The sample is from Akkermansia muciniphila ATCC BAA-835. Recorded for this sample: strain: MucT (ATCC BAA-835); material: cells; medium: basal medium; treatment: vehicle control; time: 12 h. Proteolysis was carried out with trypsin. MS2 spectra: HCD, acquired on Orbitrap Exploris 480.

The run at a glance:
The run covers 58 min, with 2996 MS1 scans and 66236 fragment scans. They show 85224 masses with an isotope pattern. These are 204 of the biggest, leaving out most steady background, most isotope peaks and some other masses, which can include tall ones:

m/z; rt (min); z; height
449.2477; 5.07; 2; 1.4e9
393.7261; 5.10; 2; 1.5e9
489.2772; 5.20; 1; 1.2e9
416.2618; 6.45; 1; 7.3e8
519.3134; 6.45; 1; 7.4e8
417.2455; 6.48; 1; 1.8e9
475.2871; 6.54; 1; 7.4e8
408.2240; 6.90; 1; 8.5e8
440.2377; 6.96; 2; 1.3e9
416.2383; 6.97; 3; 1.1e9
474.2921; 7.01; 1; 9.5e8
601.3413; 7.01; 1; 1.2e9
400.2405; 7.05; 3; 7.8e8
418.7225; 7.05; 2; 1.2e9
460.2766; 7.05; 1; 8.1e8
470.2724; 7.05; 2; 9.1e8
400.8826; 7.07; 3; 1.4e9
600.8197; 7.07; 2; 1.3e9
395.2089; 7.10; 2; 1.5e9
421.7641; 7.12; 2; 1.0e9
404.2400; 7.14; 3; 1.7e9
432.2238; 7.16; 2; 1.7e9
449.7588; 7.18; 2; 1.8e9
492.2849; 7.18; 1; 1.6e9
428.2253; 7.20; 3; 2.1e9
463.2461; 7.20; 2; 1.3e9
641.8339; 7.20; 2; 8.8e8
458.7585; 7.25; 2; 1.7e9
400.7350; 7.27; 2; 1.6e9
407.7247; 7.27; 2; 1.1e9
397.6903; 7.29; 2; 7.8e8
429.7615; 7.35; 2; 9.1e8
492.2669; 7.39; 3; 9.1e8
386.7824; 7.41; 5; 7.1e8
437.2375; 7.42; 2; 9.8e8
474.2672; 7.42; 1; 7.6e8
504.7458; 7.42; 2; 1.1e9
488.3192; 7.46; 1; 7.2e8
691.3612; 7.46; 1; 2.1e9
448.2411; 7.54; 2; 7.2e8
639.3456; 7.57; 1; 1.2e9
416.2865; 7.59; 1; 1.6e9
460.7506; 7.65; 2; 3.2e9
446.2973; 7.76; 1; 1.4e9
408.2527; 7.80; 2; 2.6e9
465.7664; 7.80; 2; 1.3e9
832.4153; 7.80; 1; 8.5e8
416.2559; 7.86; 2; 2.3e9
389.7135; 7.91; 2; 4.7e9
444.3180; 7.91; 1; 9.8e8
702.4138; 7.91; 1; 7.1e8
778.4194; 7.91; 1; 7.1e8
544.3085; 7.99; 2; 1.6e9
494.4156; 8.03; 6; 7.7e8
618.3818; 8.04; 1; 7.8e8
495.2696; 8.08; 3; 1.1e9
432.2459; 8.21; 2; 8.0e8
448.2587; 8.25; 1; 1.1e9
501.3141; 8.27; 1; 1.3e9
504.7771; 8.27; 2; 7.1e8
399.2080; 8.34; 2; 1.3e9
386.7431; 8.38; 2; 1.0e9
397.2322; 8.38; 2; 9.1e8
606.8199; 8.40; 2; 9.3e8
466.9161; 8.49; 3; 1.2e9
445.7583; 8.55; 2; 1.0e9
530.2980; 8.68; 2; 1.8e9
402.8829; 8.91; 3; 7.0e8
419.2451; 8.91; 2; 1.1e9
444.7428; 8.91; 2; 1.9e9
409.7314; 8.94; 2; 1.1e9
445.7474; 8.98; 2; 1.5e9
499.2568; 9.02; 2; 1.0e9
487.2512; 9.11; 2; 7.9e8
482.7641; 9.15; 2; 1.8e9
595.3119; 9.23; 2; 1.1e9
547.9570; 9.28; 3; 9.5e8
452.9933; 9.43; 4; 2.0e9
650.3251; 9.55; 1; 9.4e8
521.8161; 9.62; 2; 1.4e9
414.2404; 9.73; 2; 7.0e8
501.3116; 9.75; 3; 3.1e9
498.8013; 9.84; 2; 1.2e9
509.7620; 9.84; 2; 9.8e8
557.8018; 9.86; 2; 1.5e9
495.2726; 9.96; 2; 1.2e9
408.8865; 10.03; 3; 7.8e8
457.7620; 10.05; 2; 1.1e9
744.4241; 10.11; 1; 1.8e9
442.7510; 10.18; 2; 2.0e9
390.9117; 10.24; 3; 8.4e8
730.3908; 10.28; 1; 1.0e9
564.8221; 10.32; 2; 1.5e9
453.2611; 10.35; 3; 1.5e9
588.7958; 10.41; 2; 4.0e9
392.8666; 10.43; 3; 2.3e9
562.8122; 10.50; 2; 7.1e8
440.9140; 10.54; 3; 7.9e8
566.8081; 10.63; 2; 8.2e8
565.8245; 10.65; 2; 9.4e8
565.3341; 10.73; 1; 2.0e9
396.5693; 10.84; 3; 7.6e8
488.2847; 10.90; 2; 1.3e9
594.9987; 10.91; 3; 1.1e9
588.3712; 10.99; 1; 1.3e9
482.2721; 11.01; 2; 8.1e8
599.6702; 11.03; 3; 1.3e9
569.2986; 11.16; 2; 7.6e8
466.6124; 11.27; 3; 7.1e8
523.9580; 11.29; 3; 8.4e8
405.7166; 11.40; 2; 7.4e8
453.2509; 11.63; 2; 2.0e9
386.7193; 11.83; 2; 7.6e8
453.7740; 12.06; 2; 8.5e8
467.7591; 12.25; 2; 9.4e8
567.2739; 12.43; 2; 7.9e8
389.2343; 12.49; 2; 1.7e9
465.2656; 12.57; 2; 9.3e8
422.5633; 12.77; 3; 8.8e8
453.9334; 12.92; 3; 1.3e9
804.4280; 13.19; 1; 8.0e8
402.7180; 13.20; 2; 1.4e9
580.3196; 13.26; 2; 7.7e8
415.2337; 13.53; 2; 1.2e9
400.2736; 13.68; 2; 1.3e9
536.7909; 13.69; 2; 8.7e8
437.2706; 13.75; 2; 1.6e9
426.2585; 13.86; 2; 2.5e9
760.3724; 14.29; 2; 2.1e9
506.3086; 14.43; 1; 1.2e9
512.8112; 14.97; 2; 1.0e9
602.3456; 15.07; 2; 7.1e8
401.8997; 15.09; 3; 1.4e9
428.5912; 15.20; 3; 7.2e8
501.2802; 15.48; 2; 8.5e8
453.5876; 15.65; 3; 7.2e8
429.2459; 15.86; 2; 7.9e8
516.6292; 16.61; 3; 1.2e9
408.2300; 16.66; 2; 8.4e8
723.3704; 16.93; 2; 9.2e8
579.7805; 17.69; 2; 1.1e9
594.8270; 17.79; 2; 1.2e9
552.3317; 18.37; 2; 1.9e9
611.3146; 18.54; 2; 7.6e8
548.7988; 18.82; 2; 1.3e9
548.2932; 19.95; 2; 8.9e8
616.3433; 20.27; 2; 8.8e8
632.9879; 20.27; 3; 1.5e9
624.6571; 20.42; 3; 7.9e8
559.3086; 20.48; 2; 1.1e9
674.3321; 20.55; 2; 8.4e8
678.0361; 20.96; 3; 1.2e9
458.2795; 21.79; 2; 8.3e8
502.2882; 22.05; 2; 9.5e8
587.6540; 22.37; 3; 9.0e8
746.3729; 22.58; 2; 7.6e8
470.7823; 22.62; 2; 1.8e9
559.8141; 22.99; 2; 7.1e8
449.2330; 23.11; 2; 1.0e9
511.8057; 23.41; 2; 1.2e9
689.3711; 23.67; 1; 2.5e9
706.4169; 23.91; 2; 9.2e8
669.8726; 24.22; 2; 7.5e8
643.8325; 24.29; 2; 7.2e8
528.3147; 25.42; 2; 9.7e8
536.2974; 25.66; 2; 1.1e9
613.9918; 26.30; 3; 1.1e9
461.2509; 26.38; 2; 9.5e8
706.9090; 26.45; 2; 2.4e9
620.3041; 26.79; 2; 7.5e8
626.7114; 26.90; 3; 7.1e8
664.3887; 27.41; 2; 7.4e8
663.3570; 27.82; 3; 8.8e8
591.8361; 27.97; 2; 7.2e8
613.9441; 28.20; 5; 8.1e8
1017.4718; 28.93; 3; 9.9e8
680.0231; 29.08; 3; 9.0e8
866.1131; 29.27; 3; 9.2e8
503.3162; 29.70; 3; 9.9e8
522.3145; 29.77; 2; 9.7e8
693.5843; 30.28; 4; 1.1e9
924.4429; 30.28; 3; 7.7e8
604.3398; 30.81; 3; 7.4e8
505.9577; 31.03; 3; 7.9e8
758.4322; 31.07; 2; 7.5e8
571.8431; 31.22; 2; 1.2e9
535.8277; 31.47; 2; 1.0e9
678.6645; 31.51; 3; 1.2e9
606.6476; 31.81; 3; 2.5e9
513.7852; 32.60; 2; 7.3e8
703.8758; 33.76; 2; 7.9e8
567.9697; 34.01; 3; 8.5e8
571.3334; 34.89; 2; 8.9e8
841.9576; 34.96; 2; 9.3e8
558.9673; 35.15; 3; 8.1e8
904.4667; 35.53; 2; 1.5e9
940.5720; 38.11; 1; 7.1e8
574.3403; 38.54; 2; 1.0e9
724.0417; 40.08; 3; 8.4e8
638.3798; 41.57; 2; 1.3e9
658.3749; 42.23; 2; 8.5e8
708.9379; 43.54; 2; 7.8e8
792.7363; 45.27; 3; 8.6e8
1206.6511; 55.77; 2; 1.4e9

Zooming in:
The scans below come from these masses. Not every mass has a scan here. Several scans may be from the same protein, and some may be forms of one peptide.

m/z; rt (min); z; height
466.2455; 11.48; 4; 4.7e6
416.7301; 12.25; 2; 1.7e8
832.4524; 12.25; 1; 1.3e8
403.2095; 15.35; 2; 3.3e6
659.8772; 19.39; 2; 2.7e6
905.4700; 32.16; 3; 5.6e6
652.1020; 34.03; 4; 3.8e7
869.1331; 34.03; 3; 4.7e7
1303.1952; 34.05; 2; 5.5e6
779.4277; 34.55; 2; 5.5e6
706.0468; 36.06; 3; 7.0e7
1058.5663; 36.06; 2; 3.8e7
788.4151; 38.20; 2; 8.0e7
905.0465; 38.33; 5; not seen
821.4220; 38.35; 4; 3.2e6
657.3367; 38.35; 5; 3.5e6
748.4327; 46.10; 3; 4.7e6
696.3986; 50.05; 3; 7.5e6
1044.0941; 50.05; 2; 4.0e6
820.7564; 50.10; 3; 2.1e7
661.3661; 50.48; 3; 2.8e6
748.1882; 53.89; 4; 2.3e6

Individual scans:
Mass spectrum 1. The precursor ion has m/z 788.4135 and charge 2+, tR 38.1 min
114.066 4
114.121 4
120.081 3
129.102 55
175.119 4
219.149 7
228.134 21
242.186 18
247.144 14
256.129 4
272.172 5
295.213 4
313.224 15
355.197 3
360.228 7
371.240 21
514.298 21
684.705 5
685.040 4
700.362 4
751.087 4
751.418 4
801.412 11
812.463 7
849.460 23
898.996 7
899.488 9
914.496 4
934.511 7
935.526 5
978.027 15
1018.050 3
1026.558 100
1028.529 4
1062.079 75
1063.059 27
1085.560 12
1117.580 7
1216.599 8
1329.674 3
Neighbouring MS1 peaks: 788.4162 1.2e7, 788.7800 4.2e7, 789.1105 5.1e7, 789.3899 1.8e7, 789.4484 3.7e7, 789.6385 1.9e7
Assigned peaks: imm. F (120.081), y1 (175.119), a2 (219.149), b2 (247.144), b3 (360.228), y4 (514.298), y6 (700.362), y7 (801.412), y8 (914.496), y9 (1028.529), y10 (1085.560), y11 (1216.599), y12 (1329.674)
Leading candidate: VFLMGNLTADPELR
Conf.: 0.99
Alternative assignments: none found

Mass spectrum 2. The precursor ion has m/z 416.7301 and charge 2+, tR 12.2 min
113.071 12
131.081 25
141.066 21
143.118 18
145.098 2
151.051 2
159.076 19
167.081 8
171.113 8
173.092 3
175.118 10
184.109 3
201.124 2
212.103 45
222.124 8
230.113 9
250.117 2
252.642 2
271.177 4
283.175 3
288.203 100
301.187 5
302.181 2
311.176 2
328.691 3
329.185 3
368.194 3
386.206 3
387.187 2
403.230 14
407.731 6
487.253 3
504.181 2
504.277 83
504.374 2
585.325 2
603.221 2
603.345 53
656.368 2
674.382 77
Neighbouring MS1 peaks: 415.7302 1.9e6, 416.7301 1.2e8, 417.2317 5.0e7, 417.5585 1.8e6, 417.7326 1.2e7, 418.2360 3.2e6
Assigned peaks: a2 (131.081), b2-H2O (141.066), internal AV-CO (143.118), internal TA-CO (145.098), b2 (159.076), internal AV (171.113), internal TA (173.092), y1 (175.118), internal VT (201.124), b3-H2O (212.103), b3 (230.113), y4²⁺ (252.642), y2-NH3 (271.177), y2 (288.203), a4 (301.187), y6-H2O²⁺ (328.691), b4 (329.185), y3-NH3 (386.206), internal AVTD (387.187), y3 (403.230), y4-NH3 (487.253), y4 (504.277), y5 (603.345), y6-H2O (656.368), y6 (674.382)
Leading candidate: GTAVTDIR
Conf.: 0.99
Alternative assignments: none found

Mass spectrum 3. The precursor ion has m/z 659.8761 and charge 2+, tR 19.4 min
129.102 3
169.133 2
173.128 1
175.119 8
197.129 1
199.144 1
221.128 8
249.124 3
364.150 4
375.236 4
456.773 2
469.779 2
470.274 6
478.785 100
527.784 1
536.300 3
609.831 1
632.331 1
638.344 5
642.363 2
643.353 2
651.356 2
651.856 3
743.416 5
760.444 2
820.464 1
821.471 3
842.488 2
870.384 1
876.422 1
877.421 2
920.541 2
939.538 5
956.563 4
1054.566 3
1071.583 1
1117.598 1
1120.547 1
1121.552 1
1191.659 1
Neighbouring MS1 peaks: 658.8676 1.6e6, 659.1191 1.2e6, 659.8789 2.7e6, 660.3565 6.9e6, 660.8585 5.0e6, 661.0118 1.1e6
Assigned peaks: y1 (175.119), p-NH3²⁺ (651.356), p-NH3²⁺+i (651.856), y7 (820.464)
Leading candidate: KGDVVFALDKAR
Conf.: 0.60
Alternative assignments: none found

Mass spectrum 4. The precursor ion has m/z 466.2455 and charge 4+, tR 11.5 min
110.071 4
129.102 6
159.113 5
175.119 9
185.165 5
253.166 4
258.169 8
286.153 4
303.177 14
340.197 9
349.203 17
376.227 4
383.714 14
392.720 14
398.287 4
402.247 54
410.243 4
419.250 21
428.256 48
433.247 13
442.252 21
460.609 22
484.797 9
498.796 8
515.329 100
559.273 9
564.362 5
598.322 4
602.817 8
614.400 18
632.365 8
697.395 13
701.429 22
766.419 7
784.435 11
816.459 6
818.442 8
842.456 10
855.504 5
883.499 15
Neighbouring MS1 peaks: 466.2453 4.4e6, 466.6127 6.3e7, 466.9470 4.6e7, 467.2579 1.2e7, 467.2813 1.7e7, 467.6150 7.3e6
Assigned peaks: imm. H (110.071), y1 (175.119), b5 (559.273), y10²⁺ (602.817), y7 (842.456)
Leading candidate: KTAEEVPQHPPVKMDR
Conf.: 0.90
Alternative assignments: none found
Likely interfering peptide: LRKPSDSVIVQR/3 at m/z 466.61, with y2 (303.177), b3 (398.287), y3 (402.247), y4 (515.329), y5 (614.400), b6 (697.395), y6 (701.429), b7 (784.435), y7 (816.459), b8 (883.499)

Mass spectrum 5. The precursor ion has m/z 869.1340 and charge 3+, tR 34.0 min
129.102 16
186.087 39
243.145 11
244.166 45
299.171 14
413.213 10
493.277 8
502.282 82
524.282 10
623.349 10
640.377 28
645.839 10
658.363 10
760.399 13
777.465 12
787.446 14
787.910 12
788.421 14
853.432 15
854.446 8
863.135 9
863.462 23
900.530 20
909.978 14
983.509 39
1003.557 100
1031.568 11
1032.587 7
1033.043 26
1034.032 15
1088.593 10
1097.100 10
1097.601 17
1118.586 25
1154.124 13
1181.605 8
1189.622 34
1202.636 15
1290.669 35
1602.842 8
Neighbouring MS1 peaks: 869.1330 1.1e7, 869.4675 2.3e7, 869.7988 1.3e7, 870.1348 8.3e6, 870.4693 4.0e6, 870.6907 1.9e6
Assigned peaks: y1-H2O (129.102), b2 (186.087), internal NK (243.145), y2 (244.166), b3 (299.171), b4 (413.213), y8-H2O²⁺ (493.277), y8²⁺ (502.282), b5-NH3 (524.282), b6-NH3 (623.349), b6 (640.377), y11²⁺ (645.839), b12²⁺ (658.363), internal PELRYT (760.399), y6 (777.465), b7 (787.446), y14²⁺ (787.910), y15²⁺ (853.432), p-H2O³⁺ (863.135), p-NH3³⁺ (863.462), b8 (900.530), y16²⁺ (909.978), y17²⁺ (983.509), y8 (1003.557), b9 (1031.568), y18²⁺ (1033.043), b10 (1088.593), y19²⁺ (1097.100), y19²⁺+i (1097.601), y9 (1118.586), b21²⁺ (1181.605), y10 (1189.622), b11 (1202.636), y11 (1290.669), b15 (1602.842)
Leading candidate: ANLNKVFLMGNLTADPELRYTPK
Conf.: 0.99
Alternative assignments: none found

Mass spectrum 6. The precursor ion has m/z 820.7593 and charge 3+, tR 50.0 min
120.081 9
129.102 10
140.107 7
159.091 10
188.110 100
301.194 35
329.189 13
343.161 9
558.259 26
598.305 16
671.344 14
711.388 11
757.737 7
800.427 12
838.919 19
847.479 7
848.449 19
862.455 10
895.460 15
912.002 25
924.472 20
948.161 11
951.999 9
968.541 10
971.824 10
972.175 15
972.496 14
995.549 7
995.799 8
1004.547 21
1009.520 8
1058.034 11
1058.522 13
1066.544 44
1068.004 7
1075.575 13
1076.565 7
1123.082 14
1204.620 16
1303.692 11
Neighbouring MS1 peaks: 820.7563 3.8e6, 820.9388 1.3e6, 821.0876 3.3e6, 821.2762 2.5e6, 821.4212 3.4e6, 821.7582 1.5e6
Assigned peaks: -
Leading candidate: unknown

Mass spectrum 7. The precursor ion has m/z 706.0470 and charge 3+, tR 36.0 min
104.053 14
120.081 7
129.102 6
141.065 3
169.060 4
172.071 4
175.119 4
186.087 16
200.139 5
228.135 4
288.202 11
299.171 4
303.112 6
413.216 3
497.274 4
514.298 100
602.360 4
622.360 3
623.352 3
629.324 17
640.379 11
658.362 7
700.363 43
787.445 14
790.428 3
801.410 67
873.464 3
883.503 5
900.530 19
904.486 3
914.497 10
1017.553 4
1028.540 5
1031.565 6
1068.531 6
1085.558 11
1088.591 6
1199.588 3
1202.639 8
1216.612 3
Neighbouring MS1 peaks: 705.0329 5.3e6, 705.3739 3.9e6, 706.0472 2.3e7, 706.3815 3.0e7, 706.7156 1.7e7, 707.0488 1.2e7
Relative to scan 5, the neutral mass is about 489.26 Da lighter. The peaks in common include scan 5's b4, b6, b7, b8, b9, b10, b11 and b12²⁺. Moved by the same mass: scan 5's y6 to 288.202 (y2 here), y8 to 514.298 (y4 here), y9 to 629.324 (y5 here), y10 to 700.363 (y6 here), y11 to 801.410 (y7 here).
Assigned peaks: imm. M (104.053), imm. F (120.081), b2-NH3 (169.060), internal GN (172.071), y1 (175.119), b2 (186.087), internal NL-CO (200.139), internal NL (228.135), y2 (288.202), b3 (299.171), internal MGN (303.112), b4 (413.216), y4-NH3 (497.274), y4 (514.298), b6-NH3 (623.352), y5 (629.324), b6 (640.379), b12²⁺ (658.362), y6 (700.363), b7 (787.445), y7 (801.410), b8-NH3 (883.503), b8 (900.530), y8 (914.497), y9 (1028.540), b9 (1031.565), y10-NH3 (1068.531), y10 (1085.558), b10 (1088.591), b11 (1202.639)
Leading candidate: ANLNKVFLMGNLTADPELR
Conf.: 0.99
Alternative assignments: none found

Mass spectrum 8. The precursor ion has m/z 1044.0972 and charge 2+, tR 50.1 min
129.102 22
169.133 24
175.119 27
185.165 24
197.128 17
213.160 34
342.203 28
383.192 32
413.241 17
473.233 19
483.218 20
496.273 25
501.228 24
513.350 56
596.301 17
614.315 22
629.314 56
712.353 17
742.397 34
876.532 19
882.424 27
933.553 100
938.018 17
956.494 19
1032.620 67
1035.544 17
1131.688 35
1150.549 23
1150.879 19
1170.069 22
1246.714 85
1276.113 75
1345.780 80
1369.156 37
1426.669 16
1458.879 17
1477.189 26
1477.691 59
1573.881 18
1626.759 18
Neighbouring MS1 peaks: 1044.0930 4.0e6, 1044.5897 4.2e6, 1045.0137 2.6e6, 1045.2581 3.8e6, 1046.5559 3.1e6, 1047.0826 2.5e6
Assigned peaks: y1 (175.119), a2 (185.165), b2 (213.160), b3 (342.203), b4 (413.241), b5-H2O (496.273), y4 (513.350), b6 (629.314), b7 (742.397), y7 (876.532), y8 (933.553), y17²⁺ (938.018), b9 (956.494), y9 (1032.620), y10 (1131.688), y11 (1246.714), y12 (1345.780), y13 (1458.879), y14 (1573.881)
Leading candidate: VLEATDIVDVVGSYLPLKR
Conf.: 0.99
Alternative assignments: none found

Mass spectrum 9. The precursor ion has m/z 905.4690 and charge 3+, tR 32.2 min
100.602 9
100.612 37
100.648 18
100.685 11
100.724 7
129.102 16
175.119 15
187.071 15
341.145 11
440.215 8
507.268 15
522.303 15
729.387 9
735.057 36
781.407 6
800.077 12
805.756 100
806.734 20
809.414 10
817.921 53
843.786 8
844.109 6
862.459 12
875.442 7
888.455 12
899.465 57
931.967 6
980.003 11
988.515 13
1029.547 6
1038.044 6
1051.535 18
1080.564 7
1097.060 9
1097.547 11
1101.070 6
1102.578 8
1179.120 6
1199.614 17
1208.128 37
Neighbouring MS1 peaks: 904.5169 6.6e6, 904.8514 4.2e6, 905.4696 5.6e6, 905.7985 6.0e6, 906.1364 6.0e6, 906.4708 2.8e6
Assigned peaks: y1 (175.119), b2 (187.071), internal PDQ (341.145), internal PDQV (440.215), y4 (522.303), y15-NH3²⁺ (809.414), y15²⁺ (817.921), y16²⁺ (875.442), p-H2O³⁺ (899.465), y17²⁺ (931.967), y18-NH3²⁺ (980.003), y18²⁺ (988.515), y19-NH3²⁺ (1029.547), y19²⁺ (1038.044), b10 (1080.564), b21²⁺ (1097.060), y22-NH3²⁺ (1199.614), y22²⁺ (1208.128)
Leading candidate: EGIPDQVLIDSGLANRGERGDLYAR
Conf.: 0.70
Alternative assignments: EGLPDQVLIDSGLANRGERGDLYAR 0.20
The I/L forms fit the peaks equally well.

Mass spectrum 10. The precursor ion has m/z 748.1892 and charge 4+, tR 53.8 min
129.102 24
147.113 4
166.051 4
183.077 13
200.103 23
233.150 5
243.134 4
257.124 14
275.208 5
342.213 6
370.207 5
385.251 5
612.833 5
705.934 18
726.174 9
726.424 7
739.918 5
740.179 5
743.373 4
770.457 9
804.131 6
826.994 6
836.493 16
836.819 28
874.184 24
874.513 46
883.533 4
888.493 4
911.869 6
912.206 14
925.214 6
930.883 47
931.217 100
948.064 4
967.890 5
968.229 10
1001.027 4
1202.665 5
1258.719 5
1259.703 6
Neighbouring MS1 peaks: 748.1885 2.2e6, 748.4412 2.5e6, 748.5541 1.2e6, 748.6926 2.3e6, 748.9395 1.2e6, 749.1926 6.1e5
Assigned peaks: y1-H2O (129.102), y1 (147.113), b2-NH3 (183.077), b2 (200.103), b3 (257.124), y2 (275.208), a4 (342.213), b4 (370.207), b11²⁺ (612.833), y13²⁺ (705.934), y14²⁺ (770.457), y15²⁺ (826.994), y22³⁺ (836.493), y23³⁺ (874.184), y23³⁺+i (874.513), y16²⁺ (883.533), y24³⁺ (911.869), y24³⁺+i (912.206), y25³⁺ (930.883), y25³⁺+i (931.217), y17²⁺ (948.064)
Leading candidate: AQGLIVDRIEELLEPMRLLQGGGILKK
Conf.: 0.90
Alternative assignments: none found

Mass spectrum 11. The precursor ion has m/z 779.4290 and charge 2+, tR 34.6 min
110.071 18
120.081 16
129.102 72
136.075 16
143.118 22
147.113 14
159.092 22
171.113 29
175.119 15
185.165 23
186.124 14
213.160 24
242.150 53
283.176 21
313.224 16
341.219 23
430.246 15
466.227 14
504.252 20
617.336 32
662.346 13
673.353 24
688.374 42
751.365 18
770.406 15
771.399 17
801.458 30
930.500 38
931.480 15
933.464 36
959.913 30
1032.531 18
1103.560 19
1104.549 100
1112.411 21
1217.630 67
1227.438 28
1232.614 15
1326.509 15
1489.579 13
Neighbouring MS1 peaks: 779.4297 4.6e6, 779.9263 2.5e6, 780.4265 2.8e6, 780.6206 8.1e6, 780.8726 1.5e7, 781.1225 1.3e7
Assigned peaks: a2 (143.118), b2 (171.113), y1 (175.119), internal VL-CO (185.165), internal VL (213.160), b3 (242.150), a4 (313.224), b4 (341.219), y4 (504.252), y5 (617.336), y6 (688.374), y7 (801.458), y8 (930.500), y9 (1104.549), y10 (1217.630)
Leading candidate: AVAVLC[+71.0371]ELALQNSR
Conf.: 0.90
Alternative assignments: none found

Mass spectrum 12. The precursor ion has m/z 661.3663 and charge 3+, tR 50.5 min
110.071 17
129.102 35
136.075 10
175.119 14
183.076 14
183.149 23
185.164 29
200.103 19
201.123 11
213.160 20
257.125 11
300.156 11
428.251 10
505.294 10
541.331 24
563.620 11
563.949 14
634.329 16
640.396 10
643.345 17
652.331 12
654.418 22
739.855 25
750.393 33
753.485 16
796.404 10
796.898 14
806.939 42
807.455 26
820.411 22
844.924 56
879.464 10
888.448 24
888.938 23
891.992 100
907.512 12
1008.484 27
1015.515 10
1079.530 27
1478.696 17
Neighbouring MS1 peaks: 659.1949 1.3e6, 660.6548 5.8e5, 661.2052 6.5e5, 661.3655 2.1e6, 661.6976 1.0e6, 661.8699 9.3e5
Assigned peaks: y1 (175.119), b2-NH3 (183.076), b2 (200.103), b3 (257.125), y10²⁺ (643.345), y12²⁺ (750.393), y13²⁺ (806.939), y15²⁺ (891.992)
Leading candidate: AQGLIVDRIEELLEPMR
Conf.: 0.90
Alternative assignments: none found

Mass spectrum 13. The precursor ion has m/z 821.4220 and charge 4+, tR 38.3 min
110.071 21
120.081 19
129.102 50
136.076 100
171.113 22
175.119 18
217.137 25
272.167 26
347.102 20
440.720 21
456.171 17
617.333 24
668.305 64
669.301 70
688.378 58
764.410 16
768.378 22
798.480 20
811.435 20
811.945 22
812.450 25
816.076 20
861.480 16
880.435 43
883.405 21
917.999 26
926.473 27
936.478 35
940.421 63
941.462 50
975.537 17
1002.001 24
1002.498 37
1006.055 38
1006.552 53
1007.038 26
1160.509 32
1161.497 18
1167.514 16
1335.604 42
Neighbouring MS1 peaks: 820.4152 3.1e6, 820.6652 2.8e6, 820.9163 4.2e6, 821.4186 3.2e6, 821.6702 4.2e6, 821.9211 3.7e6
Assigned peaks: imm. F (120.081), imm. Y (136.076), y1 (175.119), y7²⁺ (440.720), internal PAGDD (456.171), b5 (617.333), y12²⁺ (668.305), b6 (688.378), b14²⁺ (811.435), y7 (880.435), b16²⁺ (917.999), y10 (1167.514), y12 (1335.604)
Leading candidate: AFRELAPFGKDIYLVNLPAGDDPDSFMKR
Conf.: 0.90
Alternative assignments: none found

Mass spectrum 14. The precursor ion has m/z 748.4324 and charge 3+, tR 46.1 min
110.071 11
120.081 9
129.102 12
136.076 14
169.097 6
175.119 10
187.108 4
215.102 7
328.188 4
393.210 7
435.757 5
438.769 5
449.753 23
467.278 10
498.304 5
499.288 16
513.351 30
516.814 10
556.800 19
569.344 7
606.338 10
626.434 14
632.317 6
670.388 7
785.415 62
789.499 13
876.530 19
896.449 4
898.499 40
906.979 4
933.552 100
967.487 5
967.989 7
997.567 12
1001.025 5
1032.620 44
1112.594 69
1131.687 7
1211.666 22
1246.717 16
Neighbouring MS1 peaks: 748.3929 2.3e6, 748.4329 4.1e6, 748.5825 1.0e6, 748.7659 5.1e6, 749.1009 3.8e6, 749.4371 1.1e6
Against scan 8, the neutral mass is about 156.10 Da heavier. Shared peaks include that scan's y1, y4, y7, y8, y9, y10 and y11. Shifted by that mass: that scan's b3 to 498.304 (b4 here), b4 to 569.344 (b5 here), b6 to 785.415 (b7 here), b7 to 898.499 (b8 here), b9 to 1112.594 (b10 here).
Assigned peaks: b2-NH3²⁺ (120.081), imm. Y (136.076), y1 (175.119), internal VD-CO (187.108), internal VD (215.102), internal DIV (328.188), b7²⁺ (393.210), y7²⁺ (438.769), b8²⁺ (449.753), y8²⁺ (467.278), b4 (498.304), b9²⁺ (499.288), y4 (513.351), y9²⁺ (516.814), b10²⁺ (556.800), b5 (569.344), b11²⁺ (606.338), y5 (626.434), b6 (670.388), b7 (785.415), y6 (789.499), y7 (876.530), b8 (898.499), y8 (933.552), b9 (997.567), y9 (1032.620), b10 (1112.594), y10 (1131.687), b11 (1211.666), y11 (1246.717)
Leading candidate: RVLEATDIVDVVGSYLPLKR
Conf.: 0.99
Alternative assignments: none found

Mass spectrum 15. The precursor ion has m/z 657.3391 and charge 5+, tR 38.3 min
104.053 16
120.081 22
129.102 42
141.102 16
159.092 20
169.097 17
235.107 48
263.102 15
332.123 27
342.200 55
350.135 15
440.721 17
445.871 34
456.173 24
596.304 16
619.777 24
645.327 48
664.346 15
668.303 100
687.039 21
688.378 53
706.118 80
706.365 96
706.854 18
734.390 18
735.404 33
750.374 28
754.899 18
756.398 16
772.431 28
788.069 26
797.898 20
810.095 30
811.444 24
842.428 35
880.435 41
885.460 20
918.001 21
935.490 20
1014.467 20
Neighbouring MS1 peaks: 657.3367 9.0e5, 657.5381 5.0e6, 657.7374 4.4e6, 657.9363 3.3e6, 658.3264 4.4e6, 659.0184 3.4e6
The same neutral mass as scan 13, at another charge and at about the same time. Recurring here: scan 13's b6, b14²⁺, b16²⁺, y7, y7²⁺ and y12²⁺.
Assigned peaks: imm. M (104.053), imm. F (120.081), internal DSF-H2O (332.123), internal DSF (350.135), y7²⁺ (440.721), y12³⁺ (445.871), internal PAGDD (456.173), y11²⁺ (619.777), y12²⁺ (668.303), b6 (688.378), b13²⁺ (754.899), b14²⁺ (811.444), y7 (880.435), b16²⁺ (918.001)
Leading candidate: AFRELAPFGKDIYLVNLPAGDDPDSFMKR
Conf.: 0.90
Alternative assignments: none found

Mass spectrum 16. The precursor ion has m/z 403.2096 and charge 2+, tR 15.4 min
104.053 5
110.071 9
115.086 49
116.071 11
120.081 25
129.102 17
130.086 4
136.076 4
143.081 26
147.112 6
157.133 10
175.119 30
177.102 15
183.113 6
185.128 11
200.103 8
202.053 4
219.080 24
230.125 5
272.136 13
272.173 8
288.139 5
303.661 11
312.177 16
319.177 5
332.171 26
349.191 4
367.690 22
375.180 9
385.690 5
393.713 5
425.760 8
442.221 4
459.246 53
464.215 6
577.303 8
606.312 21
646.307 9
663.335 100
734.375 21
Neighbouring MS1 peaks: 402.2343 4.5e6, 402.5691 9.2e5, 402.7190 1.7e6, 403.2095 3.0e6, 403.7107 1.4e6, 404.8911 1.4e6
Assigned peaks: imm. H (110.071), a2 (115.086), imm. F (120.081), b2 (143.081), y1 (175.119), b3 (200.103), y4²⁺ (303.661), y2 (312.177), y5²⁺ (332.171), y6²⁺ (367.690), y3-NH3 (442.221), y3 (459.246), y4 (606.312), y5-NH3 (646.307), y5 (663.335), y6 (734.375)
Leading candidate: AAGFFHR
Conf.: 0.99
Alternative assignments: none found

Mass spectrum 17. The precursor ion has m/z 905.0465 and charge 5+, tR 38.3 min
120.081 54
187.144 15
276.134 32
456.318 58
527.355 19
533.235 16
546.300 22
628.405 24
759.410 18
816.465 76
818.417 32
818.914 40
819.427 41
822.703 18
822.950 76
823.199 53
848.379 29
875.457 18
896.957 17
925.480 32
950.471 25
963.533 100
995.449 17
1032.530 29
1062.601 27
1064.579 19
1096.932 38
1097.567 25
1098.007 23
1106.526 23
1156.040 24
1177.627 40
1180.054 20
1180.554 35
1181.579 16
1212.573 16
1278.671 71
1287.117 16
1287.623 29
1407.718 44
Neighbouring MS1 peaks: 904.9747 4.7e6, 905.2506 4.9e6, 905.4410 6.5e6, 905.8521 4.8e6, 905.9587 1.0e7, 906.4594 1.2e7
Assigned peaks: imm. F (120.081), y14²⁺ (818.417), y14²⁺+i (818.914), y16²⁺ (925.480), y18²⁺ (1032.530), b19-NH3²⁺ (1098.007), b19²⁺ (1106.526), b20²⁺ (1180.054), b20²⁺+i (1180.554), b22²⁺ (1287.117), b22²⁺+i (1287.623)
Leading candidate: LAINRYYAGDNSERQEETTFVDVTLWNRQAEVAGNYLSK
Conf.: 0.60
Alternative assignments: none found

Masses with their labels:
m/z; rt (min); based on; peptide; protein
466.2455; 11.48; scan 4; KTAEEVPQHPPVKMDR; dnaG
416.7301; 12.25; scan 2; GTAVTDIR; Single-stranded DNA-binding protein (B2UN66)
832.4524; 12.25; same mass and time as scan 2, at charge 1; GTAVTDIR; Single-stranded DNA-binding protein (B2UN66)
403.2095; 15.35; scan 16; AAGFFHR; dnaG
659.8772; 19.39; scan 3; KGDVVFALDKAR (uncertain); dnaG, if the peptide is right
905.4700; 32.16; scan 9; EGIPDQVLIDSGLANRGERGDLYAR (I or L uncertain); dnaG
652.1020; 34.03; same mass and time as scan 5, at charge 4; ANLNKVFLMGNLTADPELRYTPK; Single-stranded DNA-binding protein (B2UN66)
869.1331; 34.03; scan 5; ANLNKVFLMGNLTADPELRYTPK; Single-stranded DNA-binding protein (B2UN66)
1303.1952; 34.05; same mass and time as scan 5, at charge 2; ANLNKVFLMGNLTADPELRYTPK; Single-stranded DNA-binding protein (B2UN66)
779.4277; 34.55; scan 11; AVAVLC[+71.0371]ELALQNSR; dnaG
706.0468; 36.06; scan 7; ANLNKVFLMGNLTADPELR; Single-stranded DNA-binding protein (B2UN66)
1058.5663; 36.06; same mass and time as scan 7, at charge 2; ANLNKVFLMGNLTADPELR; Single-stranded DNA-binding protein (B2UN66)
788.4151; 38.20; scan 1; VFLMGNLTADPELR; Single-stranded DNA-binding protein (B2UN66)
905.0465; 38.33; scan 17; LAINRYYAGDNSERQEETTFVDVTLWNRQAEVAGNYLSK (uncertain); Single-stranded DNA-binding protein (B2UN66), if the peptide is right
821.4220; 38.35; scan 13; AFRELAPFGKDIYLVNLPAGDDPDSFMKR; dnaG
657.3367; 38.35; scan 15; AFRELAPFGKDIYLVNLPAGDDPDSFMKR; dnaG
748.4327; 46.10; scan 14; RVLEATDIVDVVGSYLPLKR; dnaG
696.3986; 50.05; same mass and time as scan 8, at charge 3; VLEATDIVDVVGSYLPLKR; dnaG
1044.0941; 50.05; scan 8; VLEATDIVDVVGSYLPLKR; dnaG
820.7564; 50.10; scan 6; unknown; -
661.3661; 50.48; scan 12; AQGLIVDRIEELLEPMR; dnaG
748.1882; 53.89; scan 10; AQGLIVDRIEELLEPMRLLQGGGILKK; dnaG

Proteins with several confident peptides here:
- Scans 1, 2, 5 and 7: 4 peptides of Single-stranded DNA-binding protein (Amuc_1863, B2UN66). These scans cover residues 2-32 of its 166 residues. Scan 17 may belong here too.
- Scans 4, 8, 9, 10, 11, 12, 13, 14, 15 and 16: 9 peptides of DNA primase (dnaG, B2UM01). These scans cover residues 11-30, 122-128, 175-199, 323-351 and 447-503 of its 599 residues. Scan 3 may belong here too.